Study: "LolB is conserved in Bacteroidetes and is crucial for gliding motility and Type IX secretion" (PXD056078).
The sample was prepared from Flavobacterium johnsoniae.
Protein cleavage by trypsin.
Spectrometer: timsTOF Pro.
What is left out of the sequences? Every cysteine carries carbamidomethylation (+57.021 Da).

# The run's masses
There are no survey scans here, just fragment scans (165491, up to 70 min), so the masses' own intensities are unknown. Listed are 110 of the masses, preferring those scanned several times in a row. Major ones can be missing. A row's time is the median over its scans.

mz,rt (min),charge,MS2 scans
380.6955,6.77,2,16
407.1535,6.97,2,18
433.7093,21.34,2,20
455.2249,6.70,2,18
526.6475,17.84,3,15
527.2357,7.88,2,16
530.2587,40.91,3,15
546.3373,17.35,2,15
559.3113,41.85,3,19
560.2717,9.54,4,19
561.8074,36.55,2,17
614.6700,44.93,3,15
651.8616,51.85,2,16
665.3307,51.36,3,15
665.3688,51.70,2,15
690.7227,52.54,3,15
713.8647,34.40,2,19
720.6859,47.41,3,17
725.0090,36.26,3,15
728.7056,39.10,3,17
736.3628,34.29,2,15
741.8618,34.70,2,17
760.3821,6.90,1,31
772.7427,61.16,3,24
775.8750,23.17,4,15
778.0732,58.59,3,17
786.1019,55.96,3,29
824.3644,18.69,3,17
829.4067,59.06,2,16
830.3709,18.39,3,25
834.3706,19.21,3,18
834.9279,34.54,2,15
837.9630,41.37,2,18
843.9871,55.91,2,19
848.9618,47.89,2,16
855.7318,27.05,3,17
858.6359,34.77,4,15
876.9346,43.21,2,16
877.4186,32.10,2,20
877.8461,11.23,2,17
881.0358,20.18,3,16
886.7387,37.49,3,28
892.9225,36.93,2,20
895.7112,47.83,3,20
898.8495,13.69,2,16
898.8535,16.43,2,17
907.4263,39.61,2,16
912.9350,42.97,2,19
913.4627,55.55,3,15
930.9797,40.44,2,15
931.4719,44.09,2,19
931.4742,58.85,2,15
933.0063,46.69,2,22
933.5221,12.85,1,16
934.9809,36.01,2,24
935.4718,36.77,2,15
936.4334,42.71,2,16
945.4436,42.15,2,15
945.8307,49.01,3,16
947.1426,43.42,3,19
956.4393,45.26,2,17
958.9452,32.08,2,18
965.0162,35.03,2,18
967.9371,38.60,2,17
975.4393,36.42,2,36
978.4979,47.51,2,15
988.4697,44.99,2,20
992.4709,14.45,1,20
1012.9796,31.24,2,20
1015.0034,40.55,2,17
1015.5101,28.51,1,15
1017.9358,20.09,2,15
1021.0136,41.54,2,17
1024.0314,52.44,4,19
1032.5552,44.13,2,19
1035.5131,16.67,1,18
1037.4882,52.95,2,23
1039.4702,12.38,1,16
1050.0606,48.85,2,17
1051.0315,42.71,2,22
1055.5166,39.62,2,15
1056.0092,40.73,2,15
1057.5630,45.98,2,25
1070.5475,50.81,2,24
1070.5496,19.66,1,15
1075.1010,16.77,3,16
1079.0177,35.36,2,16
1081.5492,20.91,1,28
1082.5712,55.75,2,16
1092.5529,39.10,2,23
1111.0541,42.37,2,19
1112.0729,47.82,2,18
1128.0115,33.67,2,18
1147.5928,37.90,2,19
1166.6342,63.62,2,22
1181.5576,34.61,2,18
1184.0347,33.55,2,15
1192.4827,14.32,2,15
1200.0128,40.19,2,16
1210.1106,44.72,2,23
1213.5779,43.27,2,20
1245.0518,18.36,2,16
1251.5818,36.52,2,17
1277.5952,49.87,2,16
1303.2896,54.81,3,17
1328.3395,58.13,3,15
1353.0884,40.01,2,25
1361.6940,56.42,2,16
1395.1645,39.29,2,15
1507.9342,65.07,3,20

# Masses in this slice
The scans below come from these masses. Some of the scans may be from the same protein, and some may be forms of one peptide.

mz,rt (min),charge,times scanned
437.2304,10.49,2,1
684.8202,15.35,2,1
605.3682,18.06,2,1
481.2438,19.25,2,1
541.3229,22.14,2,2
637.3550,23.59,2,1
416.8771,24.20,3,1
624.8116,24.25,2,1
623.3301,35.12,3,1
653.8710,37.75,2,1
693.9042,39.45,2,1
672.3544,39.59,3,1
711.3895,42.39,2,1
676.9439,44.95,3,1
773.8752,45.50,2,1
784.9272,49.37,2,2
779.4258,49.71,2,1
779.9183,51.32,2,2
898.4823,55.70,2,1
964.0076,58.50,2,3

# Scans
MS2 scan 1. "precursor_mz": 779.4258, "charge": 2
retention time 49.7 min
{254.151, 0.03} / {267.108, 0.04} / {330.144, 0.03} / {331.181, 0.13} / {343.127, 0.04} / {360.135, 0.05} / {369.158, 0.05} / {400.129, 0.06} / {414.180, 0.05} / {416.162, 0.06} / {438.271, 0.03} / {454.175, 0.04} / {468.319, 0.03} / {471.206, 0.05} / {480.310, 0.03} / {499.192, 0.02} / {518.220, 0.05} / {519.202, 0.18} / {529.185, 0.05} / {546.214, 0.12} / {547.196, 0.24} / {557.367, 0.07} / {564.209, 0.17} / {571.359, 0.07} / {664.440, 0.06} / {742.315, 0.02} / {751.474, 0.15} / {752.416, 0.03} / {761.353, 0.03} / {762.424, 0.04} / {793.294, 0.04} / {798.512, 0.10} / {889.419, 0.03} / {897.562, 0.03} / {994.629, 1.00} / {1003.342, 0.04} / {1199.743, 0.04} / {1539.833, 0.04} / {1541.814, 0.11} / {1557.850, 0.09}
First choice: GMGNGFPVGAILISPK (confidence 90%)
Marked peaks:
{254.151, 0.03} <internal-PVG> / {267.108, 0.04} <?> / {330.144, 0.03} <?> / {331.181, 0.13} <?> / {343.127, 0.04} <?> / {360.135, 0.05} <b4> / {369.158, 0.05} <?> / {400.129, 0.06} <b5-17> / {414.180, 0.05} <?> / {416.162, 0.06} <?> / {438.271, 0.03} <internal-PVGAI> / {454.175, 0.04} <?> / {468.319, 0.03} <?> / {471.206, 0.05} <?> / {480.310, 0.03} <?> / {499.192, 0.02} <?> / {518.220, 0.05} <?> / {519.202, 0.18} <?> / {529.185, 0.05} <?> / {546.214, 0.12} <b6-18> / {547.196, 0.24} <b6-17> / {557.367, 0.07} <y5> / {564.209, 0.17} <?> / {571.359, 0.07} <y11^2> / {664.440, 0.06} <?> / {742.315, 0.02} <?> / {751.474, 0.15} <?> / {752.416, 0.03} <?> / {761.353, 0.03} <?> / {762.424, 0.04} <?> / {793.294, 0.04} <?> / {798.512, 0.10} <y8> / {889.419, 0.03} <?> / {897.562, 0.03} <?> / {994.629, 1.00} <y10> / {1003.342, 0.04} <?> / {1199.743, 0.04} <?> / {1539.833, 0.04} <?> / {1541.814, 0.11} <?> / {1557.850, 0.09} <precursor>

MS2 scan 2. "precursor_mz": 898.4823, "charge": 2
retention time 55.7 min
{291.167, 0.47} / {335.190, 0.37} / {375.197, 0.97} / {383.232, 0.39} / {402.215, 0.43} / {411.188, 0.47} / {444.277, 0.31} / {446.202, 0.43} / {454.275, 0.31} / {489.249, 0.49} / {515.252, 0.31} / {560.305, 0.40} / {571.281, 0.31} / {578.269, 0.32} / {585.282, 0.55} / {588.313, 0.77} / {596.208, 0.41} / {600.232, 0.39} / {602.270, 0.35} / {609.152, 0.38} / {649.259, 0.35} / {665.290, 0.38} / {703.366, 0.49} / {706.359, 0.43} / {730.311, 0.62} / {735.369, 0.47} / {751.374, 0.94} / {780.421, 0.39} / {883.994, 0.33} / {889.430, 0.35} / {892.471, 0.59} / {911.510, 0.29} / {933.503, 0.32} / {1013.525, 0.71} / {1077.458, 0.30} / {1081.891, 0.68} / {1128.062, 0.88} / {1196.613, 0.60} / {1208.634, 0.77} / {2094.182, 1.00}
First choice: NLFNVYPLYDITPVK (confidence 90%)
Marked peaks:
{291.167, 0.47} <?> / {335.190, 0.37} <?> / {375.197, 0.97} <b3> / {383.232, 0.39} <?> / {402.215, 0.43} <?> / {411.188, 0.47} <?> / {444.277, 0.31} <y4> / {446.202, 0.43} <?> / {454.275, 0.31} <?> / {489.249, 0.49} <b4> / {515.252, 0.31} <?> / {560.305, 0.40} <?> / {571.281, 0.31} <b5-17> / {578.269, 0.32} <?> / {585.282, 0.55} <?> / {588.313, 0.77} <b5> / {596.208, 0.41} <?> / {600.232, 0.39} <?> / {602.270, 0.35} <?> / {609.152, 0.38} <?> / {649.259, 0.35} <?> / {665.290, 0.38} <?> / {703.366, 0.49} <internal-PLYDIT> / {706.359, 0.43} <?> / {730.311, 0.62} <?> / {735.369, 0.47} <?> / {751.374, 0.94} <b6> / {780.421, 0.39} <?> / {883.994, 0.33} <?> / {889.430, 0.35} <?> / {892.471, 0.59} <?> / {911.510, 0.29} <?> / {933.503, 0.32} <?> / {1013.525, 0.71} <?> / {1077.458, 0.30} <?> / {1081.891, 0.68} <?> / {1128.062, 0.88} <?> / {1196.613, 0.60} <?> / {1208.634, 0.77} <y10> / {2094.182, 1.00} <?>

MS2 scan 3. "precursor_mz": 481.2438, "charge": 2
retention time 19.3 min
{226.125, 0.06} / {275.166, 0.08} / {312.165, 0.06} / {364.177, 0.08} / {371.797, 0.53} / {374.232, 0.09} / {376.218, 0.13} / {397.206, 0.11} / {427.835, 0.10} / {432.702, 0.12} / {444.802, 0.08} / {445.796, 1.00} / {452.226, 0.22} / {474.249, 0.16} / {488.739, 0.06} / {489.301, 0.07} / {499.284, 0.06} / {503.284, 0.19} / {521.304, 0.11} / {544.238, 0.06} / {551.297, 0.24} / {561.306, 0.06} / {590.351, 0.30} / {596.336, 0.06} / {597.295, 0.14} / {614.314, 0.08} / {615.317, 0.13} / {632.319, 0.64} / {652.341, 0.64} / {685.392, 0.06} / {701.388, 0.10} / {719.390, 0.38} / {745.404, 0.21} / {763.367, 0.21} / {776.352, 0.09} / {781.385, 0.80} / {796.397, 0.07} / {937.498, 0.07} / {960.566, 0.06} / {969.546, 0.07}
First choice: ESLEELKN (confidence 90%)
Marked peaks:
{226.125, 0.06} <?> / {275.166, 0.08} <?> / {312.165, 0.06} <?> / {364.177, 0.08} <?> / {371.797, 0.53} <?> / {374.232, 0.09} <?> / {376.218, 0.13} <?> / {397.206, 0.11} <?> / {427.835, 0.10} <?> / {432.702, 0.12} <?> / {444.802, 0.08} <?> / {445.796, 1.00} <?> / {452.226, 0.22} <?> / {474.249, 0.16} <?> / {488.739, 0.06} <?> / {489.301, 0.07} <?> / {499.284, 0.06} <?> / {503.284, 0.19} <y4> / {521.304, 0.11} <?> / {544.238, 0.06} <?> / {551.297, 0.24} <?> / {561.306, 0.06} <?> / {590.351, 0.30} <?> / {596.336, 0.06} <?> / {597.295, 0.14} <?> / {614.314, 0.08} <y5-18> / {615.317, 0.13} <?> / {632.319, 0.64} <y5> / {652.341, 0.64} <?> / {685.392, 0.06} <?> / {701.388, 0.10} <?> / {719.390, 0.38} <?> / {745.404, 0.21} <y6> / {763.367, 0.21} <?> / {776.352, 0.09} <?> / {781.385, 0.80} <?> / {796.397, 0.07} <?> / {937.498, 0.07} <?> / {960.566, 0.06} <?> / {969.546, 0.07} <?>

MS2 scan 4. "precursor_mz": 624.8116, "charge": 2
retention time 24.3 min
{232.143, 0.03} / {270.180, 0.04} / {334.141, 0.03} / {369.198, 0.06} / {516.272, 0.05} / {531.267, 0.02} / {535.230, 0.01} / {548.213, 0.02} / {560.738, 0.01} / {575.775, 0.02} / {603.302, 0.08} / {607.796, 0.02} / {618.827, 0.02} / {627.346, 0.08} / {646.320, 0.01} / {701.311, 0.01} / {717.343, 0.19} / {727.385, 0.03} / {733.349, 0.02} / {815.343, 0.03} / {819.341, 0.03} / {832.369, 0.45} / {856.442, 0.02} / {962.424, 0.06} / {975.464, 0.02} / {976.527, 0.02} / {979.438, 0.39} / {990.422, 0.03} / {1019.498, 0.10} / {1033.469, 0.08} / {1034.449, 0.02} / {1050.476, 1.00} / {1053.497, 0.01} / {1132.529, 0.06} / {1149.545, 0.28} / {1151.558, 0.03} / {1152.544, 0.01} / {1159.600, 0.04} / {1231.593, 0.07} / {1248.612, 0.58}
First choice: VVAFDNSFHGR (confidence 99%)
Marked peaks:
{232.143, 0.03} <y2> / {270.180, 0.04} <b3> / {334.141, 0.03} <internal-AFD> / {369.198, 0.06} <y3> / {516.272, 0.05} <y4> / {531.267, 0.02} <?> / {535.230, 0.01} <?> / {548.213, 0.02} <?> / {560.738, 0.01} <?> / {575.775, 0.02} <?> / {603.302, 0.08} <y5> / {607.796, 0.02} <?> / {618.827, 0.02} <?> / {627.346, 0.08} <?> / {646.320, 0.01} <b6> / {701.311, 0.01} <?> / {717.343, 0.19} <y6> / {727.385, 0.03} <?> / {733.349, 0.02} <b7> / {815.343, 0.03} <y7-17> / {819.341, 0.03} <?> / {832.369, 0.45} <y7> / {856.442, 0.02} <?> / {962.424, 0.06} <y8-17> / {975.464, 0.02} <?> / {976.527, 0.02} <?> / {979.438, 0.39} <y8> / {990.422, 0.03} <?> / {1019.498, 0.10} <?> / {1033.469, 0.08} <?> / {1034.449, 0.02} <?> / {1050.476, 1.00} <y9> / {1053.497, 0.01} <?> / {1132.529, 0.06} <y10-17> / {1149.545, 0.28} <y10> / {1151.558, 0.03} <?> / {1152.544, 0.01} <?> / {1159.600, 0.04} <?> / {1231.593, 0.07} <?> / {1248.612, 0.58} <precursor>

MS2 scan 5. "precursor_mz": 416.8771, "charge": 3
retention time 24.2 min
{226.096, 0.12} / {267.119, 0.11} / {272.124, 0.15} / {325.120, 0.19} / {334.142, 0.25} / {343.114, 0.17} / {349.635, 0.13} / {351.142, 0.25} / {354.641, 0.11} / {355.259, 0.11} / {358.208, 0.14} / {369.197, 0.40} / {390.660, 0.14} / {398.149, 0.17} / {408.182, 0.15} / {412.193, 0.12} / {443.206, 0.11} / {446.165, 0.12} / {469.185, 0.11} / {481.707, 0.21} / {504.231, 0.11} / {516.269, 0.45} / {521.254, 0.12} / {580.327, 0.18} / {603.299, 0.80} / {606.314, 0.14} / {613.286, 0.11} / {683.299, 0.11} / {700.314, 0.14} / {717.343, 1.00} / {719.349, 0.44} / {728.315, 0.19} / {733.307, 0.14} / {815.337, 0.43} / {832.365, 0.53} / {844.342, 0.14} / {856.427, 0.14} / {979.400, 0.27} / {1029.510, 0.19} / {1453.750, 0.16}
The same neutral mass as scan 4, in a different charge state and at about the same time. Shared peaks include that scan's y3, y4, y5, y6 and y7.
First choice: VVAFDNSFHGR (confidence 99%)
Marked peaks:
{226.096, 0.12} <?> / {267.119, 0.11} <?> / {272.124, 0.15} <?> / {325.120, 0.19} <?> / {334.142, 0.25} <internal-AFD> / {343.114, 0.17} <?> / {349.635, 0.13} <?> / {351.142, 0.25} <?> / {354.641, 0.11} <?> / {355.259, 0.11} <?> / {358.208, 0.14} <?> / {369.197, 0.40} <y3> / {390.660, 0.14} <?> / {398.149, 0.17} <?> / {408.182, 0.15} <y7-17^2> / {412.193, 0.12} <?> / {443.206, 0.11} <?> / {446.165, 0.12} <?> / {469.185, 0.11} <?> / {481.707, 0.21} <y8-17^2> / {504.231, 0.11} <?> / {516.269, 0.45} <y4> / {521.254, 0.12} <?> / {580.327, 0.18} <?> / {603.299, 0.80} <y5> / {606.314, 0.14} <?> / {613.286, 0.11} <?> / {683.299, 0.11} <?> / {700.314, 0.14} <y6-17> / {717.343, 1.00} <y6> / {719.349, 0.44} <?> / {728.315, 0.19} <?> / {733.307, 0.14} <?> / {815.337, 0.43} <y7-17> / {832.365, 0.53} <y7> / {844.342, 0.14} <?> / {856.427, 0.14} <?> / {979.400, 0.27} <?> / {1029.510, 0.19} <?> / {1453.750, 0.16} <?>

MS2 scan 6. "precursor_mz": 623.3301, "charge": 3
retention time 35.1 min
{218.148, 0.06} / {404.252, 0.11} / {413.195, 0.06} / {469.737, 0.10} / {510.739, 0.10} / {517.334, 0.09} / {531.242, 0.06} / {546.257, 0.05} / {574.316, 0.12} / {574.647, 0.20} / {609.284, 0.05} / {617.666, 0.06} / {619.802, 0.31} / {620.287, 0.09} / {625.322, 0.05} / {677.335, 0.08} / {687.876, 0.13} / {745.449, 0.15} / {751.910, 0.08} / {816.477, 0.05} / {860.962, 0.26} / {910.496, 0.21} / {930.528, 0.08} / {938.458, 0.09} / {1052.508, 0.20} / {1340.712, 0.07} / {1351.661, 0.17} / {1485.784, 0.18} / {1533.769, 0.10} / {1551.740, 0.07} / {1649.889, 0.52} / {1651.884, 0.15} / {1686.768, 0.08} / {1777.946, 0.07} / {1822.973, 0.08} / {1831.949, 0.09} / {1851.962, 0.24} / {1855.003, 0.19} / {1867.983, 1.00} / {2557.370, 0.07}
First choice: FAFQHHGINADIISVAK (confidence 99%)
Marked peaks:
{218.148, 0.06} <y2> / {404.252, 0.11} <y4> / {413.195, 0.06} <b7^2> / {469.737, 0.10} <b8^2> / {510.739, 0.10} <?> / {517.334, 0.09} <y5> / {531.242, 0.06} <?> / {546.257, 0.05} <?> / {574.316, 0.12} <?> / {574.647, 0.20} <?> / {609.284, 0.05} <?> / {617.666, 0.06} <precursor-17^3> / {619.802, 0.31} <?> / {620.287, 0.09} <?> / {625.322, 0.05} <?> / {677.335, 0.08} <?> / {687.876, 0.13} <y13^2> / {745.449, 0.15} <y7> / {751.910, 0.08} <y14^2> / {816.477, 0.05} <y8> / {860.962, 0.26} <y16^2> / {910.496, 0.21} <?> / {930.528, 0.08} <y9> / {938.458, 0.09} <b8> / {1052.508, 0.20} <b9> / {1340.712, 0.07} <?> / {1351.661, 0.17} <b12> / {1485.784, 0.18} <y14-17> / {1533.769, 0.10} <b14-18> / {1551.740, 0.07} <?> / {1649.889, 0.52} <y15> / {1651.884, 0.15} <?> / {1686.768, 0.08} <?> / {1777.946, 0.07} <?> / {1822.973, 0.08} <?> / {1831.949, 0.09} <?> / {1851.962, 0.24} <?> / {1855.003, 0.19} <?> / {1867.983, 1.00} <precursor> / {2557.370, 0.07} <?>

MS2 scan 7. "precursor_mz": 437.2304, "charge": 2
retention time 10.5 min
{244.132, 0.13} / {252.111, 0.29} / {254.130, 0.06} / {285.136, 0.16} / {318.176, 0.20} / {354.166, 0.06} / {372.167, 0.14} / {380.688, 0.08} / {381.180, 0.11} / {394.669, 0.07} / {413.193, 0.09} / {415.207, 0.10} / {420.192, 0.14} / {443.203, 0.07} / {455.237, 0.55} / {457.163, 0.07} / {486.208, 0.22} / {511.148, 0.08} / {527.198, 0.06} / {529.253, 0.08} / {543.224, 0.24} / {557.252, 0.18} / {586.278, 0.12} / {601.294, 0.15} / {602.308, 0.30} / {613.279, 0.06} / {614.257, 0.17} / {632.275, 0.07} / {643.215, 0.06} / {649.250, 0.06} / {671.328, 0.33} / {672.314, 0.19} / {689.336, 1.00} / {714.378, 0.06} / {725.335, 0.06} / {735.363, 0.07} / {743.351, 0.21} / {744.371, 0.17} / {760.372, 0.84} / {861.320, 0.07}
First choice: LASFHNGK (confidence 90%)
Marked peaks:
{244.132, 0.13} <?> / {252.111, 0.29} <internal-HN> / {254.130, 0.06} <?> / {285.136, 0.16} <internal-FH> / {318.176, 0.20} <y3> / {354.166, 0.06} <?> / {372.167, 0.14} <internal-SFH> / {380.688, 0.08} <y7^2> / {381.180, 0.11} <?> / {394.669, 0.07} <?> / {413.193, 0.09} <?> / {415.207, 0.10} <?> / {420.192, 0.14} <?> / {443.203, 0.07} <internal-ASFH> / {455.237, 0.55} <y4> / {457.163, 0.07} <?> / {486.208, 0.22} <internal-SFHN> / {511.148, 0.08} <?> / {527.198, 0.06} <?> / {529.253, 0.08} <?> / {543.224, 0.24} <?> / {557.252, 0.18} <?> / {586.278, 0.12} <?> / {601.294, 0.15} <?> / {602.308, 0.30} <y5> / {613.279, 0.06} <?> / {614.257, 0.17} <?> / {632.275, 0.07} <?> / {643.215, 0.06} <?> / {649.250, 0.06} <?> / {671.328, 0.33} <y6-18> / {672.314, 0.19} <y6-17> / {689.336, 1.00} <y6> / {714.378, 0.06} <?> / {725.335, 0.06} <?> / {735.363, 0.07} <?> / {743.351, 0.21} <y7-17> / {744.371, 0.17} <?> / {760.372, 0.84} <y7> / {861.320, 0.07} <?>

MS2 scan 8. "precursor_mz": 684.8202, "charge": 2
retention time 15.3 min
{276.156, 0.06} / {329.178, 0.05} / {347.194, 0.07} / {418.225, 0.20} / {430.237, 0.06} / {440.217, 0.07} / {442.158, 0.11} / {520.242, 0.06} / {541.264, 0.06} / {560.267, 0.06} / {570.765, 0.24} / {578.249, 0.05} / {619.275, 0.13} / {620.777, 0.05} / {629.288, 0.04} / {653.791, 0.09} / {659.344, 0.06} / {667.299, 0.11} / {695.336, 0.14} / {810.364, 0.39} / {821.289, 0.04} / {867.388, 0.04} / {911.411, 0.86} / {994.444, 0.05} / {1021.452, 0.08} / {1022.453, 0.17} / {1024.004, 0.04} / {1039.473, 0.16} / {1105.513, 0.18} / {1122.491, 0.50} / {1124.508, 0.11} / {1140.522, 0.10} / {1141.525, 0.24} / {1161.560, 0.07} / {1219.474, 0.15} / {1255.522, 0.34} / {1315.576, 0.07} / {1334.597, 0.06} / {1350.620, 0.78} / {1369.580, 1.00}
First choice: IDTQTDNYAAEK (confidence 99%)
Marked peaks:
{276.156, 0.06} <y2> / {329.178, 0.05} <y3-18> / {347.194, 0.07} <y3> / {418.225, 0.20} <y4> / {430.237, 0.06} <?> / {440.217, 0.07} <b4-18> / {442.158, 0.11} <?> / {520.242, 0.06} <y9^2> / {541.264, 0.06} <b5-18> / {560.267, 0.06} <?> / {570.765, 0.24} <y10^2> / {578.249, 0.05} <?> / {619.275, 0.13} <y11-18^2> / {620.777, 0.05} <?> / {629.288, 0.04} <?> / {653.791, 0.09} <?> / {659.344, 0.06} <?> / {667.299, 0.11} <?> / {695.336, 0.14} <y6> / {810.364, 0.39} <y7> / {821.289, 0.04} <?> / {867.388, 0.04} <?> / {911.411, 0.86} <y8> / {994.444, 0.05} <a9> / {1021.452, 0.08} <y9-18> / {1022.453, 0.17} <b9> / {1024.004, 0.04} <?> / {1039.473, 0.16} <y9> / {1105.513, 0.18} <?> / {1122.491, 0.50} <?> / {1124.508, 0.11} <?> / {1140.522, 0.10} <y10> / {1141.525, 0.24} <?> / {1161.560, 0.07} <?> / {1219.474, 0.15} <?> / {1255.522, 0.34} <?> / {1315.576, 0.07} <?> / {1334.597, 0.06} <?> / {1350.620, 0.78} <?> / {1369.580, 1.00} <?>

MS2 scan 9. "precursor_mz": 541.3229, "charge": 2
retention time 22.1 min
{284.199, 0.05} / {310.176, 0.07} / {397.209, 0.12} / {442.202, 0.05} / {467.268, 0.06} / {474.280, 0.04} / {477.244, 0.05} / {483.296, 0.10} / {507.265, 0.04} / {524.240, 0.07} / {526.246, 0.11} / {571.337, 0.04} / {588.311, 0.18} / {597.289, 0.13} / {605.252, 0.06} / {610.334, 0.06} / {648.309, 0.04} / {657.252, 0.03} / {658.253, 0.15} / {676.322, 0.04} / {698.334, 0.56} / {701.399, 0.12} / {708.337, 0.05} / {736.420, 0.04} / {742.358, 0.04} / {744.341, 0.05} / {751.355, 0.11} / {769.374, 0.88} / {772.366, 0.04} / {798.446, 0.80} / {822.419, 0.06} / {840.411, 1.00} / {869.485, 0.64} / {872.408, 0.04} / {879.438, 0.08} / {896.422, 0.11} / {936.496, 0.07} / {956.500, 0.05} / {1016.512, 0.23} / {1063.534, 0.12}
First choice: IVAPLNAQQK (confidence 90%)
Marked peaks:
{284.199, 0.05} <b3> / {310.176, 0.07} <?> / {397.209, 0.12} <?> / {442.202, 0.05} <internal-NAQQ> / {467.268, 0.06} <?> / {474.280, 0.04} <?> / {477.244, 0.05} <?> / {483.296, 0.10} <?> / {507.265, 0.04} <?> / {524.240, 0.07} <?> / {526.246, 0.11} <?> / {571.337, 0.04} <?> / {588.311, 0.18} <y5> / {597.289, 0.13} <?> / {605.252, 0.06} <?> / {610.334, 0.06} <?> / {648.309, 0.04} <?> / {657.252, 0.03} <?> / {658.253, 0.15} <?> / {676.322, 0.04} <?> / {698.334, 0.56} <?> / {701.399, 0.12} <y6> / {708.337, 0.05} <?> / {736.420, 0.04} <?> / {742.358, 0.04} <?> / {744.341, 0.05} <?> / {751.355, 0.11} <?> / {769.374, 0.88} <?> / {772.366, 0.04} <?> / {798.446, 0.80} <y7> / {822.419, 0.06} <?> / {840.411, 1.00} <?> / {869.485, 0.64} <y8> / {872.408, 0.04} <?> / {879.438, 0.08} <?> / {896.422, 0.11} <?> / {936.496, 0.07} <?> / {956.500, 0.05} <?> / {1016.512, 0.23} <?> / {1063.534, 0.12} <?>
Probable co-eluting peptide: AGLAATAESYK, 2+, precursor 541.28. Ions: y2 310.176; y3 397.209; y5 597.289; y6 698.334; y7 769.374; y8 840.411

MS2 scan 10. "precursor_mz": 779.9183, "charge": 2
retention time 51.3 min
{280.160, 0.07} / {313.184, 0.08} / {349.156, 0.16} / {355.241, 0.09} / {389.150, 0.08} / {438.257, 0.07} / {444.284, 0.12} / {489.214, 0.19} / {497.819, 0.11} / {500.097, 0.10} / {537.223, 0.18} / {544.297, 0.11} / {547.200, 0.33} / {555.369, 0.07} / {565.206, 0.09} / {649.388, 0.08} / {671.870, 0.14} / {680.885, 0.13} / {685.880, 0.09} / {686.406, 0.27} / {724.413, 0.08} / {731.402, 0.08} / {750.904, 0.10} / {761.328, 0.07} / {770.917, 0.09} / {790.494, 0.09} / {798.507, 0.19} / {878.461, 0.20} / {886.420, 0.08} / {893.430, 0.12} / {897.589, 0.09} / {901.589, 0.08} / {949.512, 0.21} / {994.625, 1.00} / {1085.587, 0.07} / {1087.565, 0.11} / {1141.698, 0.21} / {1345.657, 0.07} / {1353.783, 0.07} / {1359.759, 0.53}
First choice: GMGN(deam)GFPVGAILISPK (confidence 85%)
Marked peaks:
{280.160, 0.07} <?> / {313.184, 0.08} <y3-18> / {349.156, 0.16} <?> / {355.241, 0.09} <?> / {389.150, 0.08} <?> / {438.257, 0.07} <?> / {444.284, 0.12} <y4> / {489.214, 0.19} <?> / {497.819, 0.11} <y10^2> / {500.097, 0.10} <?> / {537.223, 0.18} <?> / {544.297, 0.11} <?> / {547.200, 0.33} <b6-18> / {555.369, 0.07} <?> / {565.206, 0.09} <b6> / {649.388, 0.08} <?> / {671.870, 0.14} <?> / {680.885, 0.13} <?> / {685.880, 0.09} <y14^2> / {686.406, 0.27} <?> / {724.413, 0.08} <?> / {731.402, 0.08} <?> / {750.904, 0.10} <?> / {761.328, 0.07} <b8> / {770.917, 0.09} <precursor-18^2> / {790.494, 0.09} <?> / {798.507, 0.19} <y8> / {878.461, 0.20} <?> / {886.420, 0.08} <?> / {893.430, 0.12} <?> / {897.589, 0.09} <?> / {901.589, 0.08} <?> / {949.512, 0.21} <?> / {994.625, 1.00} <y10> / {1085.587, 0.07} <?> / {1087.565, 0.11} <?> / {1141.698, 0.21} <y11> / {1345.657, 0.07} <?> / {1353.783, 0.07} <?> / {1359.759, 0.53} <?>

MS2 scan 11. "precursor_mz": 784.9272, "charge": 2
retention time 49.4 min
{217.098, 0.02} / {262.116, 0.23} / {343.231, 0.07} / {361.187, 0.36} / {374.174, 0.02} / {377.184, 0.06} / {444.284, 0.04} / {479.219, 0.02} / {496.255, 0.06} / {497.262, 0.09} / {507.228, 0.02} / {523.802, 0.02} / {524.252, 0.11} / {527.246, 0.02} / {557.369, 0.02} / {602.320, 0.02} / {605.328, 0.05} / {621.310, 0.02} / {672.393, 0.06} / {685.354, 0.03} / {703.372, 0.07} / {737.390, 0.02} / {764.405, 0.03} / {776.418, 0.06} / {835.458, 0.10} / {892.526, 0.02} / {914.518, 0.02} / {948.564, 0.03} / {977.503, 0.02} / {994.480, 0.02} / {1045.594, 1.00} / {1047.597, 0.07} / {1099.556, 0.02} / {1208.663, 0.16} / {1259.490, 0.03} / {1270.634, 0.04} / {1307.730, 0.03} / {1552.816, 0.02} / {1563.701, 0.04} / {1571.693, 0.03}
First choice: FNVYPLYDITPVK (confidence 99%)
Marked peaks:
{217.098, 0.02} <?> / {262.116, 0.23} <b2> / {343.231, 0.07} <y3> / {361.187, 0.36} <b3> / {374.174, 0.02} <?> / {377.184, 0.06} <internal-NVY> / {444.284, 0.04} <y4> / {479.219, 0.02} <?> / {496.255, 0.06} <a4> / {497.262, 0.09} <?> / {507.228, 0.02} <b4-17> / {523.802, 0.02} <?> / {524.252, 0.11} <b4> / {527.246, 0.02} <?> / {557.369, 0.02} <y5> / {602.320, 0.02} <internal-PLYDI> / {605.328, 0.05} <?> / {621.310, 0.02} <b5> / {672.393, 0.06} <y6> / {685.354, 0.03} <?> / {703.372, 0.07} <internal-PLYDIT> / {737.390, 0.02} <?> / {764.405, 0.03} <?> / {776.418, 0.06} <precursor-17^2> / {835.458, 0.10} <y7> / {892.526, 0.02} <?> / {914.518, 0.02} <?> / {948.564, 0.03} <?> / {977.503, 0.02} <?> / {994.480, 0.02} <b8-18> / {1045.594, 1.00} <y9> / {1047.597, 0.07} <?> / {1099.556, 0.02} <?> / {1208.663, 0.16} <y10> / {1259.490, 0.03} <?> / {1270.634, 0.04} <?> / {1307.730, 0.03} <y11> / {1552.816, 0.02} <?> / {1563.701, 0.04} <?> / {1571.693, 0.03} <?>

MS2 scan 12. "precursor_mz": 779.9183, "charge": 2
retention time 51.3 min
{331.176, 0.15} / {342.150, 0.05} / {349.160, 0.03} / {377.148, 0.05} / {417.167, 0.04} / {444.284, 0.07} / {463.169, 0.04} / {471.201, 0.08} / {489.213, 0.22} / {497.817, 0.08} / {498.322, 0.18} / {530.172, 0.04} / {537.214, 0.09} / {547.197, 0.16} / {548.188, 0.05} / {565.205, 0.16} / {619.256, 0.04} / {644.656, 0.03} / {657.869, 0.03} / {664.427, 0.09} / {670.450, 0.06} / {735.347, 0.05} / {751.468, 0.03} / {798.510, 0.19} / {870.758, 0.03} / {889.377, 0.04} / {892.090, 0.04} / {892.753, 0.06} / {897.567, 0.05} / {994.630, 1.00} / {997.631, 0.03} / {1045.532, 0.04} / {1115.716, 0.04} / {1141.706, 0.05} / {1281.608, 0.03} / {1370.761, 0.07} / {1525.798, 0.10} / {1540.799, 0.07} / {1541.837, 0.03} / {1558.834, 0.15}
Same precursor as scan 10 and at about the same time. Shared peaks include scan 10's b6, y4, y8, y10, y10^2 and y11.
First choice: GMGN(deam)GFPVGAILISPK (confidence 85%)
Marked peaks:
{331.176, 0.15} <?> / {342.150, 0.05} <?> / {349.160, 0.03} <?> / {377.148, 0.05} <internal-GN(deam)GF> / {417.167, 0.04} <?> / {444.284, 0.07} <y4> / {463.169, 0.04} <?> / {471.201, 0.08} <?> / {489.213, 0.22} <?> / {497.817, 0.08} <y10^2> / {498.322, 0.18} <?> / {530.172, 0.04} <?> / {537.214, 0.09} <a6> / {547.197, 0.16} <b6-18> / {548.188, 0.05} <b6-17> / {565.205, 0.16} <b6> / {619.256, 0.04} <?> / {644.656, 0.03} <?> / {657.869, 0.03} <?> / {664.427, 0.09} <?> / {670.450, 0.06} <y6> / {735.347, 0.05} <?> / {751.468, 0.03} <?> / {798.510, 0.19} <y8> / {870.758, 0.03} <?> / {889.377, 0.04} <b10> / {892.090, 0.04} <?> / {892.753, 0.06} <?> / {897.567, 0.05} <y9> / {994.630, 1.00} <y10> / {997.631, 0.03} <?> / {1045.532, 0.04} <?> / {1115.716, 0.04} <?> / {1141.706, 0.05} <y11> / {1281.608, 0.03} <?> / {1370.761, 0.07} <y14> / {1525.798, 0.10} <?> / {1540.799, 0.07} <?> / {1541.837, 0.03} <?> / {1558.834, 0.15} <precursor>

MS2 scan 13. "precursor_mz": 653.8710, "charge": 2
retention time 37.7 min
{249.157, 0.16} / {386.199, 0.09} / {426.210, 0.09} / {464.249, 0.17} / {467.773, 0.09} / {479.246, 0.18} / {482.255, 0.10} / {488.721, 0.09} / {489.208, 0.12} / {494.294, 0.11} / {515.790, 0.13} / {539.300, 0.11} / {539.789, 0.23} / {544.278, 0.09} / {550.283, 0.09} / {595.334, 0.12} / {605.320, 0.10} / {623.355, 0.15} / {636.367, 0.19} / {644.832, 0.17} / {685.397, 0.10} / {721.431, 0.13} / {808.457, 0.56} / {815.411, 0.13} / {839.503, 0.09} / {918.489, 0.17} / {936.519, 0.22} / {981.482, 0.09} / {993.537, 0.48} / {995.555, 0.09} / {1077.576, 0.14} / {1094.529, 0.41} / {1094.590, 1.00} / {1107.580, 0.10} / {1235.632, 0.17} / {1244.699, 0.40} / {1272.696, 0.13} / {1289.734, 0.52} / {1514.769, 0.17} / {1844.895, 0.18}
First choice: VLTGQSVQSIFK (confidence 99%)
Marked peaks:
{249.157, 0.16} <?> / {386.199, 0.09} <?> / {426.210, 0.09} <?> / {464.249, 0.17} <?> / {467.773, 0.09} <?> / {479.246, 0.18} <?> / {482.255, 0.10} <b5-17> / {488.721, 0.09} <?> / {489.208, 0.12} <?> / {494.294, 0.11} <y4> / {515.790, 0.13} <?> / {539.300, 0.11} <?> / {539.789, 0.23} <?> / {544.278, 0.09} <?> / {550.283, 0.09} <?> / {595.334, 0.12} <y11-18^2> / {605.320, 0.10} <y5-17> / {623.355, 0.15} <?> / {636.367, 0.19} <?> / {644.832, 0.17} <?> / {685.397, 0.10} <b7> / {721.431, 0.13} <y6> / {808.457, 0.56} <y7> / {815.411, 0.13} <?> / {839.503, 0.09} <?> / {918.489, 0.17} <y8-18> / {936.519, 0.22} <y8> / {981.482, 0.09} <?> / {993.537, 0.48} <y9> / {995.555, 0.09} <b10-18> / {1077.576, 0.14} <y10-17> / {1094.529, 0.41} <?> / {1094.590, 1.00} <y10> / {1107.580, 0.10} <?> / {1235.632, 0.17} <?> / {1244.699, 0.40} <?> / {1272.696, 0.13} <?> / {1289.734, 0.52} <?> / {1514.769, 0.17} <?> / {1844.895, 0.18} <?>

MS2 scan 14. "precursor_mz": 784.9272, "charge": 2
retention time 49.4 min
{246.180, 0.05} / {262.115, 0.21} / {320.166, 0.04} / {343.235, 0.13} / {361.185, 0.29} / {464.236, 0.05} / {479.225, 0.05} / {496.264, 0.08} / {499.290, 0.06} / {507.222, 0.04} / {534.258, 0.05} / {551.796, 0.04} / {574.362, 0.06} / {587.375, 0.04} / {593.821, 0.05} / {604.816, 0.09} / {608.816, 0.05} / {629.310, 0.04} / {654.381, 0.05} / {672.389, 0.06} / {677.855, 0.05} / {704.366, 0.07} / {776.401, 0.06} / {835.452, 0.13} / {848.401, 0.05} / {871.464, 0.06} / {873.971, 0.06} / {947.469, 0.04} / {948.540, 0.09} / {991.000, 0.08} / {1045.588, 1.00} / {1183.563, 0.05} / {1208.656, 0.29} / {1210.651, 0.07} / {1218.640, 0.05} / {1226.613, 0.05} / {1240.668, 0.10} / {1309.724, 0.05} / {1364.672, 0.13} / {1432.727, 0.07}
Same precursor as scan 11 and at about the same time. Shared peaks include that scan's b2, b3, y3, y6, y7, y9 and y10.
First choice: FNVYPLYDITPVK (confidence 99%)
Marked peaks:
{246.180, 0.05} <y2> / {262.115, 0.21} <b2> / {320.166, 0.04} <?> / {343.235, 0.13} <y3> / {361.185, 0.29} <b3> / {464.236, 0.05} <?> / {479.225, 0.05} <?> / {496.264, 0.08} <?> / {499.290, 0.06} <?> / {507.222, 0.04} <b4-17> / {534.258, 0.05} <?> / {551.796, 0.04} <?> / {574.362, 0.06} <?> / {587.375, 0.04} <?> / {593.821, 0.05} <?> / {604.816, 0.09} <?> / {608.816, 0.05} <?> / {629.310, 0.04} <?> / {654.381, 0.05} <y6-18> / {672.389, 0.06} <y6> / {677.855, 0.05} <?> / {704.366, 0.07} <?> / {776.401, 0.06} <precursor-17^2> / {835.452, 0.13} <y7> / {848.401, 0.05} <?> / {871.464, 0.06} <?> / {873.971, 0.06} <?> / {947.469, 0.04} <?> / {948.540, 0.09} <y8> / {991.000, 0.08} <?> / {1045.588, 1.00} <y9> / {1183.563, 0.05} <?> / {1208.656, 0.29} <y10> / {1210.651, 0.07} <?> / {1218.640, 0.05} <?> / {1226.613, 0.05} <b10> / {1240.668, 0.10} <?> / {1309.724, 0.05} <?> / {1364.672, 0.13} <?> / {1432.727, 0.07} <?>

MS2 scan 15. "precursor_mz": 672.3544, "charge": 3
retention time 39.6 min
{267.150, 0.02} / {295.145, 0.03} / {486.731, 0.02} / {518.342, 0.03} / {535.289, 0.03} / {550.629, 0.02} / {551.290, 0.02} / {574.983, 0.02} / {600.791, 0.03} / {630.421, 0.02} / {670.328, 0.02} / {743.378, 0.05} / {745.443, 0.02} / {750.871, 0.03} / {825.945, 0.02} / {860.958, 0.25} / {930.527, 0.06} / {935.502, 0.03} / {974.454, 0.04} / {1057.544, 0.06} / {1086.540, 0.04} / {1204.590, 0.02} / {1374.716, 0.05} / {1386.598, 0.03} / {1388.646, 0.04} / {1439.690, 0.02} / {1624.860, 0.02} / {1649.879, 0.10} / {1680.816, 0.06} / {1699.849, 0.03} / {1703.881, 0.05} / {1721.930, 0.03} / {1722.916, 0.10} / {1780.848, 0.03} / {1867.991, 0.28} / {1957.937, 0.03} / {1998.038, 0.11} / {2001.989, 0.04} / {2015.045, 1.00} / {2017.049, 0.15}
Compared with scan 6, the neutral mass is about 147.07 Da heavier. The peaks in common include that scan's y7, y9, y15 and y16^2. Shifted by that mass, divided by the ion's charge: that scan's b7^2 to 486.731 (b8^2 here).
First choice: FFAFQHHGINADIISVAK (confidence 90%)
Marked peaks:
{267.150, 0.02} <a2> / {295.145, 0.03} <b2> / {486.731, 0.02} <b8^2> / {518.342, 0.03} <?> / {535.289, 0.03} <?> / {550.629, 0.02} <y15^3> / {551.290, 0.02} <?> / {574.983, 0.02} <?> / {600.791, 0.03} <?> / {630.421, 0.02} <y6> / {670.328, 0.02} <?> / {743.378, 0.05} <?> / {745.443, 0.02} <y7> / {750.871, 0.03} <?> / {825.945, 0.02} <?> / {860.958, 0.25} <y16^2> / {930.527, 0.06} <y9> / {935.502, 0.03} <?> / {974.454, 0.04} <?> / {1057.544, 0.06} <?> / {1086.540, 0.04} <?> / {1204.590, 0.02} <?> / {1374.716, 0.05} <?> / {1386.598, 0.03} <?> / {1388.646, 0.04} <?> / {1439.690, 0.02} <?> / {1624.860, 0.02} <?> / {1649.879, 0.10} <y15> / {1680.816, 0.06} <b15-18> / {1699.849, 0.03} <?> / {1703.881, 0.05} <y16-17> / {1721.930, 0.03} <?> / {1722.916, 0.10} <?> / {1780.848, 0.03} <?> / {1867.991, 0.28} <y17> / {1957.937, 0.03} <?> / {1998.038, 0.11} <?> / {2001.989, 0.04} <?> / {2015.045, 1.00} <precursor> / {2017.049, 0.15} <?>

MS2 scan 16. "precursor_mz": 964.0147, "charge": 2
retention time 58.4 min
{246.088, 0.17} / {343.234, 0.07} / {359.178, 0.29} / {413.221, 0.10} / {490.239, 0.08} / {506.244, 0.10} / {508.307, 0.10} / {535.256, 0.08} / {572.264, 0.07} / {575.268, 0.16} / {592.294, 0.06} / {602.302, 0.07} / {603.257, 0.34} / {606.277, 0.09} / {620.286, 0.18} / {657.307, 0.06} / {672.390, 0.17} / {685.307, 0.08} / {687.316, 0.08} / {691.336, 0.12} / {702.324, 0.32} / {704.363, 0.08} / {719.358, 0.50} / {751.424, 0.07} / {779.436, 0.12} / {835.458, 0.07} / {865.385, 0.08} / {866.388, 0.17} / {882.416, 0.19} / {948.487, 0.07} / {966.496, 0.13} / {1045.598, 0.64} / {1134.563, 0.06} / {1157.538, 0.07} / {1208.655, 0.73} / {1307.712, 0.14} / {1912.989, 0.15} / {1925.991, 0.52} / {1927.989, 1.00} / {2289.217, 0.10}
Compared with scan 11, the neutral mass is about 358.17 Da heavier. The peaks in common include scan 11's y3, y6, y7, y9, y10 and y11. Shifted by that mass: scan 11's b2 to 620.286 (b5 here), b3 to 719.358 (b6 here), b4 to 882.416 (b7 here).
First choice: MNLFNVYPLYDITPVK (confidence 99%)
Marked peaks:
{246.088, 0.17} <b2> / {343.234, 0.07} <y3> / {359.178, 0.29} <b3> / {413.221, 0.10} <?> / {490.239, 0.08} <?> / {506.244, 0.10} <b4> / {508.307, 0.10} <?> / {535.256, 0.08} <?> / {572.264, 0.07} <?> / {575.268, 0.16} <?> / {592.294, 0.06} <a5> / {602.302, 0.07} <?> / {603.257, 0.34} <b5-17> / {606.277, 0.09} <?> / {620.286, 0.18} <b5> / {657.307, 0.06} <?> / {672.390, 0.17} <y6> / {685.307, 0.08} <?> / {687.316, 0.08} <?> / {691.336, 0.12} <?> / {702.324, 0.32} <b6-17> / {704.363, 0.08} <?> / {719.358, 0.50} <b6> / {751.424, 0.07} <?> / {779.436, 0.12} <?> / {835.458, 0.07} <y7> / {865.385, 0.08} <b7-17> / {866.388, 0.17} <?> / {882.416, 0.19} <b7> / {948.487, 0.07} <?> / {966.496, 0.13} <?> / {1045.598, 0.64} <y9> / {1134.563, 0.06} <?> / {1157.538, 0.07} <?> / {1208.655, 0.73} <y10> / {1307.712, 0.14} <y11> / {1912.989, 0.15} <?> / {1925.991, 0.52} <?> / {1927.989, 1.00} <?> / {2289.217, 0.10} <?>

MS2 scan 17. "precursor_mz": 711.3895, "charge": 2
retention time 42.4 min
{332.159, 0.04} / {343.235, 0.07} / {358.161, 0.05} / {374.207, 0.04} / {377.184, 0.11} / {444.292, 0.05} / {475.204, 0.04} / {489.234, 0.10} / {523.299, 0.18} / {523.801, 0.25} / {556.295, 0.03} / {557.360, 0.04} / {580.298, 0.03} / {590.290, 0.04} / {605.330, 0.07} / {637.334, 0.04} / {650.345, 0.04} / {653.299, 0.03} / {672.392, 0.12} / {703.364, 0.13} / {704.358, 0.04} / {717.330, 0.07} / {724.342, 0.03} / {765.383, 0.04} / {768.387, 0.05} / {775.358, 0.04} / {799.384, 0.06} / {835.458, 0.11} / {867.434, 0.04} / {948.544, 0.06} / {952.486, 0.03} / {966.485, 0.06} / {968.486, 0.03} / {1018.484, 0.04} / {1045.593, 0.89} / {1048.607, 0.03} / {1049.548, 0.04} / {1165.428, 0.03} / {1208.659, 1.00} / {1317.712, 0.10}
Compared with scan 11, this peptide measures about 147.08 Da lighter. The peaks in common include that scan's y3, y5, y6, y7, y9 and y10. Moved by the same mass: that scan's b4 to 377.184 (b3 here).
First choice: NVYPLYDITPVK (confidence 99%)
Marked peaks:
{332.159, 0.04} <?> / {343.235, 0.07} <y3> / {358.161, 0.05} <?> / {374.207, 0.04} <internal-YPL> / {377.184, 0.11} <b3> / {444.292, 0.05} <?> / {475.204, 0.04} <?> / {489.234, 0.10} <internal-PLYD> / {523.299, 0.18} <y9^2> / {523.801, 0.25} <?> / {556.295, 0.03} <?> / {557.360, 0.04} <y5> / {580.298, 0.03} <?> / {590.290, 0.04} <?> / {605.330, 0.07} <?> / {637.334, 0.04} <?> / {650.345, 0.04} <?> / {653.299, 0.03} <?> / {672.392, 0.12} <y6> / {703.364, 0.13} <internal-PLYDIT> / {704.358, 0.04} <?> / {717.330, 0.07} <?> / {724.342, 0.03} <?> / {765.383, 0.04} <?> / {768.387, 0.05} <?> / {775.358, 0.04} <?> / {799.384, 0.06} <?> / {835.458, 0.11} <y7> / {867.434, 0.04} <?> / {948.544, 0.06} <y8> / {952.486, 0.03} <?> / {966.485, 0.06} <?> / {968.486, 0.03} <?> / {1018.484, 0.04} <?> / {1045.593, 0.89} <y9> / {1048.607, 0.03} <?> / {1049.548, 0.04} <?> / {1165.428, 0.03} <?> / {1208.659, 1.00} <y10> / {1317.712, 0.10} <?>

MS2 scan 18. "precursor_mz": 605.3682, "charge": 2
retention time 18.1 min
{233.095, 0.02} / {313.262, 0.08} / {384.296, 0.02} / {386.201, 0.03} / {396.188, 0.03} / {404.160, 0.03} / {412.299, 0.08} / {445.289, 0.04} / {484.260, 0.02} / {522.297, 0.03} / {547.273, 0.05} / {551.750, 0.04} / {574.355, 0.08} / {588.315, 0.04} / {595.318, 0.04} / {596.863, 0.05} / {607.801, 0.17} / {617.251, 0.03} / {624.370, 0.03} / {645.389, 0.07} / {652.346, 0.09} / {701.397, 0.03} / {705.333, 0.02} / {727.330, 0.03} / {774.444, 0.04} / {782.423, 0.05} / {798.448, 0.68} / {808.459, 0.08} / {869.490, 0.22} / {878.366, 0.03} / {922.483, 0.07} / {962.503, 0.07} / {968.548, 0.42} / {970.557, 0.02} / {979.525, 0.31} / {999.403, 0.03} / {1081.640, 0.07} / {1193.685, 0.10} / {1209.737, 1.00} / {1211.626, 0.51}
Relative to scan 9, the neutral mass is about 128.09 Da heavier. Shared peaks include scan 9's y5, y6, y7 and y8. Moved by the same mass: that scan's b3 to 412.299 (b4 here).
First choice: KIVAPLNAQQK (confidence 99%)
Marked peaks:
{233.095, 0.02} <?> / {313.262, 0.08} <a3> / {384.296, 0.02} <a4> / {386.201, 0.03} <y3-17> / {396.188, 0.03} <?> / {404.160, 0.03} <?> / {412.299, 0.08} <b4> / {445.289, 0.04} <?> / {484.260, 0.02} <?> / {522.297, 0.03} <?> / {547.273, 0.05} <?> / {551.750, 0.04} <?> / {574.355, 0.08} <?> / {588.315, 0.04} <y5> / {595.318, 0.04} <?> / {596.863, 0.05} <precursor-17^2> / {607.801, 0.17} <?> / {617.251, 0.03} <?> / {624.370, 0.03} <?> / {645.389, 0.07} <?> / {652.346, 0.09} <internal-PLNAQQ> / {701.397, 0.03} <y6> / {705.333, 0.02} <?> / {727.330, 0.03} <?> / {774.444, 0.04} <?> / {782.423, 0.05} <?> / {798.448, 0.68} <y7> / {808.459, 0.08} <?> / {869.490, 0.22} <y8> / {878.366, 0.03} <?> / {922.483, 0.07} <?> / {962.503, 0.07} <?> / {968.548, 0.42} <y9> / {970.557, 0.02} <?> / {979.525, 0.31} <?> / {999.403, 0.03} <?> / {1081.640, 0.07} <y10> / {1193.685, 0.10} <?> / {1209.737, 1.00} <precursor> / {1211.626, 0.51} <?>
Probable co-eluting peptide: TMGNYAELGKK, 2+, precursor 606.31. Ions: b2 233.095; b4 404.160; y5 574.355; y7 808.459; y9 979.525

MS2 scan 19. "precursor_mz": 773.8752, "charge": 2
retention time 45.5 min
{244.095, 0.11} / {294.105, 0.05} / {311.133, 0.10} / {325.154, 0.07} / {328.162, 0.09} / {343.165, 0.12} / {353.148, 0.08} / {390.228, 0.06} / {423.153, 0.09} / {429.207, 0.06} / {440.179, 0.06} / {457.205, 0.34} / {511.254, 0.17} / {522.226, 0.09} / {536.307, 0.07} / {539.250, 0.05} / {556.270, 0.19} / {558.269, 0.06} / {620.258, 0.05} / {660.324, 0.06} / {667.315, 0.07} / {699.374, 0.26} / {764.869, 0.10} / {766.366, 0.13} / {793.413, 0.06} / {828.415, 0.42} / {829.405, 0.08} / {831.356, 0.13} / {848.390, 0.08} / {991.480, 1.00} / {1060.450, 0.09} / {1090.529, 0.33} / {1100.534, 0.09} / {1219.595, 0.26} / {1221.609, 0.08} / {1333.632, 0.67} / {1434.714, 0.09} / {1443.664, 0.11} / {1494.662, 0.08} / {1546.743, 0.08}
First choice: NVNEVYEYFLEK (confidence 99%)
Marked peaks:
{244.095, 0.11} <internal-NE> / {294.105, 0.05} <?> / {311.133, 0.10} <b3-17> / {325.154, 0.07} <?> / {328.162, 0.09} <b3> / {343.165, 0.12} <?> / {353.148, 0.08} <?> / {390.228, 0.06} <?> / {423.153, 0.09} <?> / {429.207, 0.06} <a4> / {440.179, 0.06} <b4-17> / {457.205, 0.34} <b4> / {511.254, 0.17} <?> / {522.226, 0.09} <?> / {536.307, 0.07} <y4> / {539.250, 0.05} <b5-17> / {556.270, 0.19} <b5> / {558.269, 0.06} <?> / {620.258, 0.05} <?> / {660.324, 0.06} <?> / {667.315, 0.07} <y10^2> / {699.374, 0.26} <y5> / {764.869, 0.10} <precursor-18^2> / {766.366, 0.13} <?> / {793.413, 0.06} <?> / {828.415, 0.42} <y6> / {829.405, 0.08} <?> / {831.356, 0.13} <b7-17> / {848.390, 0.08} <b7> / {991.480, 1.00} <y7> / {1060.450, 0.09} <?> / {1090.529, 0.33} <y8> / {1100.534, 0.09} <?> / {1219.595, 0.26} <y9> / {1221.609, 0.08} <?> / {1333.632, 0.67} <y10> / {1434.714, 0.09} <?> / {1443.664, 0.11} <?> / {1494.662, 0.08} <?> / {1546.743, 0.08} <precursor>

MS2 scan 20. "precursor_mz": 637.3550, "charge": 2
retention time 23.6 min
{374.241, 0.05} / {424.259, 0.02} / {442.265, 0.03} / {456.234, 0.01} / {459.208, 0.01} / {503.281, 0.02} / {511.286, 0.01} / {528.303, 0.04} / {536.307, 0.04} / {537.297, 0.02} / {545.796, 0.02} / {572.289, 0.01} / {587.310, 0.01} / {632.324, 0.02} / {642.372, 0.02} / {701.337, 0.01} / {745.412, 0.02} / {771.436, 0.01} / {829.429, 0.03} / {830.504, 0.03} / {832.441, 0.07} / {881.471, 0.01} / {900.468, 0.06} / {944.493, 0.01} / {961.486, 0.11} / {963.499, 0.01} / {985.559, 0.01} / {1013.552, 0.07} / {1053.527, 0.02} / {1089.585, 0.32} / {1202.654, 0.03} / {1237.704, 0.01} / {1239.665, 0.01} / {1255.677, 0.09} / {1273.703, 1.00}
Compared with scan 3, the neutral mass is about 312.22 Da heavier. The peaks in common include that scan's y4, y5 and y6.
First choice: ALKESLEELKN (confidence 99%)
Marked peaks:
{374.241, 0.05} <y3> / {424.259, 0.02} <b4-18> / {442.265, 0.03} <b4> / {456.234, 0.01} <?> / {459.208, 0.01} <internal-ESLE> / {503.281, 0.02} <y4> / {511.286, 0.01} <b5-18> / {528.303, 0.04} <?> / {536.307, 0.04} <?> / {537.297, 0.02} <?> / {545.796, 0.02} <?> / {572.289, 0.01} <?> / {587.310, 0.01} <?> / {632.324, 0.02} <y5> / {642.372, 0.02} <b6> / {701.337, 0.01} <?> / {745.412, 0.02} <y6> / {771.436, 0.01} <b7> / {829.429, 0.03} <?> / {830.504, 0.03} <?> / {832.441, 0.07} <y7> / {881.471, 0.01} <?> / {900.468, 0.06} <b8> / {944.493, 0.01} <?> / {961.486, 0.11} <y8> / {963.499, 0.01} <?> / {985.559, 0.01} <a9> / {1013.552, 0.07} <b9> / {1053.527, 0.02} <?> / {1089.585, 0.32} <y9> / {1202.654, 0.03} <y10> / {1237.704, 0.01} <?> / {1239.665, 0.01} <?> / {1255.677, 0.09} <?> / {1273.703, 1.00} <precursor>

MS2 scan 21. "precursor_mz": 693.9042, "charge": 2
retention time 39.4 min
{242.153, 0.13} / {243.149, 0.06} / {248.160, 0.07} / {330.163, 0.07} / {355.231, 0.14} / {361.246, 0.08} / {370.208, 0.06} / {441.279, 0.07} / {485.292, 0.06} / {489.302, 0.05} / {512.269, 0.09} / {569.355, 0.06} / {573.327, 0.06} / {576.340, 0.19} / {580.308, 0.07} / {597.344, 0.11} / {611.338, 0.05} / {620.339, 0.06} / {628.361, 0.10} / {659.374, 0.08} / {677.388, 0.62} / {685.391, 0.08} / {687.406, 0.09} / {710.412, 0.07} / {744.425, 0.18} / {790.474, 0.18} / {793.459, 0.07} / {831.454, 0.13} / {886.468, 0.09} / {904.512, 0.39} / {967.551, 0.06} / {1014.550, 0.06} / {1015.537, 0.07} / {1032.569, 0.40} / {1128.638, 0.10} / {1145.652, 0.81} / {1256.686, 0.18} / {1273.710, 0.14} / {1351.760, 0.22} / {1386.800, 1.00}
First choice: IQLQNLTSQLTK (confidence 99%)
Marked peaks:
{242.153, 0.13} <b2> / {243.149, 0.06} <?> / {248.160, 0.07} <y2> / {330.163, 0.07} <?> / {355.231, 0.14} <b3> / {361.246, 0.08} <y3> / {370.208, 0.06} <internal-QLQ> / {441.279, 0.07} <?> / {485.292, 0.06} <?> / {489.302, 0.05} <y4> / {512.269, 0.09} <?> / {569.355, 0.06} <?> / {573.327, 0.06} <y10^2> / {576.340, 0.19} <y5> / {580.308, 0.07} <b5-17> / {597.344, 0.11} <b5> / {611.338, 0.05} <?> / {620.339, 0.06} <?> / {628.361, 0.10} <y11-18^2> / {659.374, 0.08} <y6-18> / {677.388, 0.62} <y6> / {685.391, 0.08} <precursor-17^2> / {687.406, 0.09} <?> / {710.412, 0.07} <b6> / {744.425, 0.18} <?> / {790.474, 0.18} <y7> / {793.459, 0.07} <b7-18> / {831.454, 0.13} <?> / {886.468, 0.09} <?> / {904.512, 0.39} <y8> / {967.551, 0.06} <?> / {1014.550, 0.06} <y9-18> / {1015.537, 0.07} <y9-17> / {1032.569, 0.40} <y9> / {1128.638, 0.10} <y10-17> / {1145.652, 0.81} <y10> / {1256.686, 0.18} <y11-17> / {1273.710, 0.14} <y11> / {1351.760, 0.22} <?> / {1386.800, 1.00} <precursor>

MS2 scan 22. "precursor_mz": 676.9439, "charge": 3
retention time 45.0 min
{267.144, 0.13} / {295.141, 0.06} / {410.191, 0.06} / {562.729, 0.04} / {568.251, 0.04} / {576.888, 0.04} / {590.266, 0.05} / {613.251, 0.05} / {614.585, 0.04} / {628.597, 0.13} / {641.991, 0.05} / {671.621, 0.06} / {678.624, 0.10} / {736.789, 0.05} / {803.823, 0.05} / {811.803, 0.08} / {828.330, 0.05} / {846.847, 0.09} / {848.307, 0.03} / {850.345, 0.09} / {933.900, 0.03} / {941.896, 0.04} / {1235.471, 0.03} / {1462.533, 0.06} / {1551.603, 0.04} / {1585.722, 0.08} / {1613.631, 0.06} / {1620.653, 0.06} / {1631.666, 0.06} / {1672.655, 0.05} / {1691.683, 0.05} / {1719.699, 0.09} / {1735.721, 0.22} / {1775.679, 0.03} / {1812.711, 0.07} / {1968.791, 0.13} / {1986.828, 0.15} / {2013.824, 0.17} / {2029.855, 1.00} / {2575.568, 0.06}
First choice: no reliable match

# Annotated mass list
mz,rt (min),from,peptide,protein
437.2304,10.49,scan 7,LASFHNGK,Aminotransferase (A5FEC5)
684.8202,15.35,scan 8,IDTQTDNYAAEK,HI0933 family protein (A5FK47)
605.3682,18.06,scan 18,KIVAPLNAQQK,Aminotransferase (A5FEC5)
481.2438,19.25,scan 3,ESLEELKN,Aminotransferase (A5FEC5)
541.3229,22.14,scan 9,IVAPLNAQQK,Aminotransferase (A5FEC5)
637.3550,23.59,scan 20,ALKESLEELKN,Aminotransferase (A5FEC5)
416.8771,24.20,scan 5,VVAFDNSFHGR,Aminotransferase (A5FEC5)
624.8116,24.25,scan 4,VVAFDNSFHGR,Aminotransferase (A5FEC5)
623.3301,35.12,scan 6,FAFQHHGINADIISVAK,Aminotransferase (A5FEC5)
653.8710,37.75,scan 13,VLTGQSVQSIFK,HI0933 family protein (A5FK47)
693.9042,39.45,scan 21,IQLQNLTSQLTK,HI0933 family protein (A5FK47)
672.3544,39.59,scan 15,FFAFQHHGINADIISVAK,Aminotransferase (A5FEC5)
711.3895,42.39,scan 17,NVYPLYDITPVK,Aminotransferase (A5FEC5)
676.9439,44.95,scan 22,unknown,-
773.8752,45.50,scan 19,NVNEVYEYFLEK,Aminotransferase (A5FEC5)
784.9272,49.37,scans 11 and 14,FNVYPLYDITPVK,Aminotransferase (A5FEC5)
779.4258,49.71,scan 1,GMGNGFPVGAILISPK,Aminotransferase (A5FEC5)
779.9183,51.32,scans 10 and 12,GMGN(deam)GFPVGAILISPK,Aminotransferase (A5FEC5)
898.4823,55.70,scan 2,NLFNVYPLYDITPVK,Aminotransferase (A5FEC5)
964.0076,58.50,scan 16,MNLFNVYPLYDITPVK,Aminotransferase (A5FEC5)

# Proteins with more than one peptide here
- Scans 1, 2, 3, 4, 5, 6, 7, 9, 10, 11, 12, 14, 15, 16, 17, 18, 19 and 20: 14 peptides of Aminotransferase (Fjoh_3433, A5FEC5). These scans cover residues 1-16, 106-113, 116-126, 138-148, 220-253, 290-301 and 369-379 of its 379 residues.
- Scans 8, 13 and 21: 3 peptides of HI0933 family protein (Fjoh_1396, A5FK47). These scans cover residues 132-143, 150-161 and 320-331 of its 402 residues.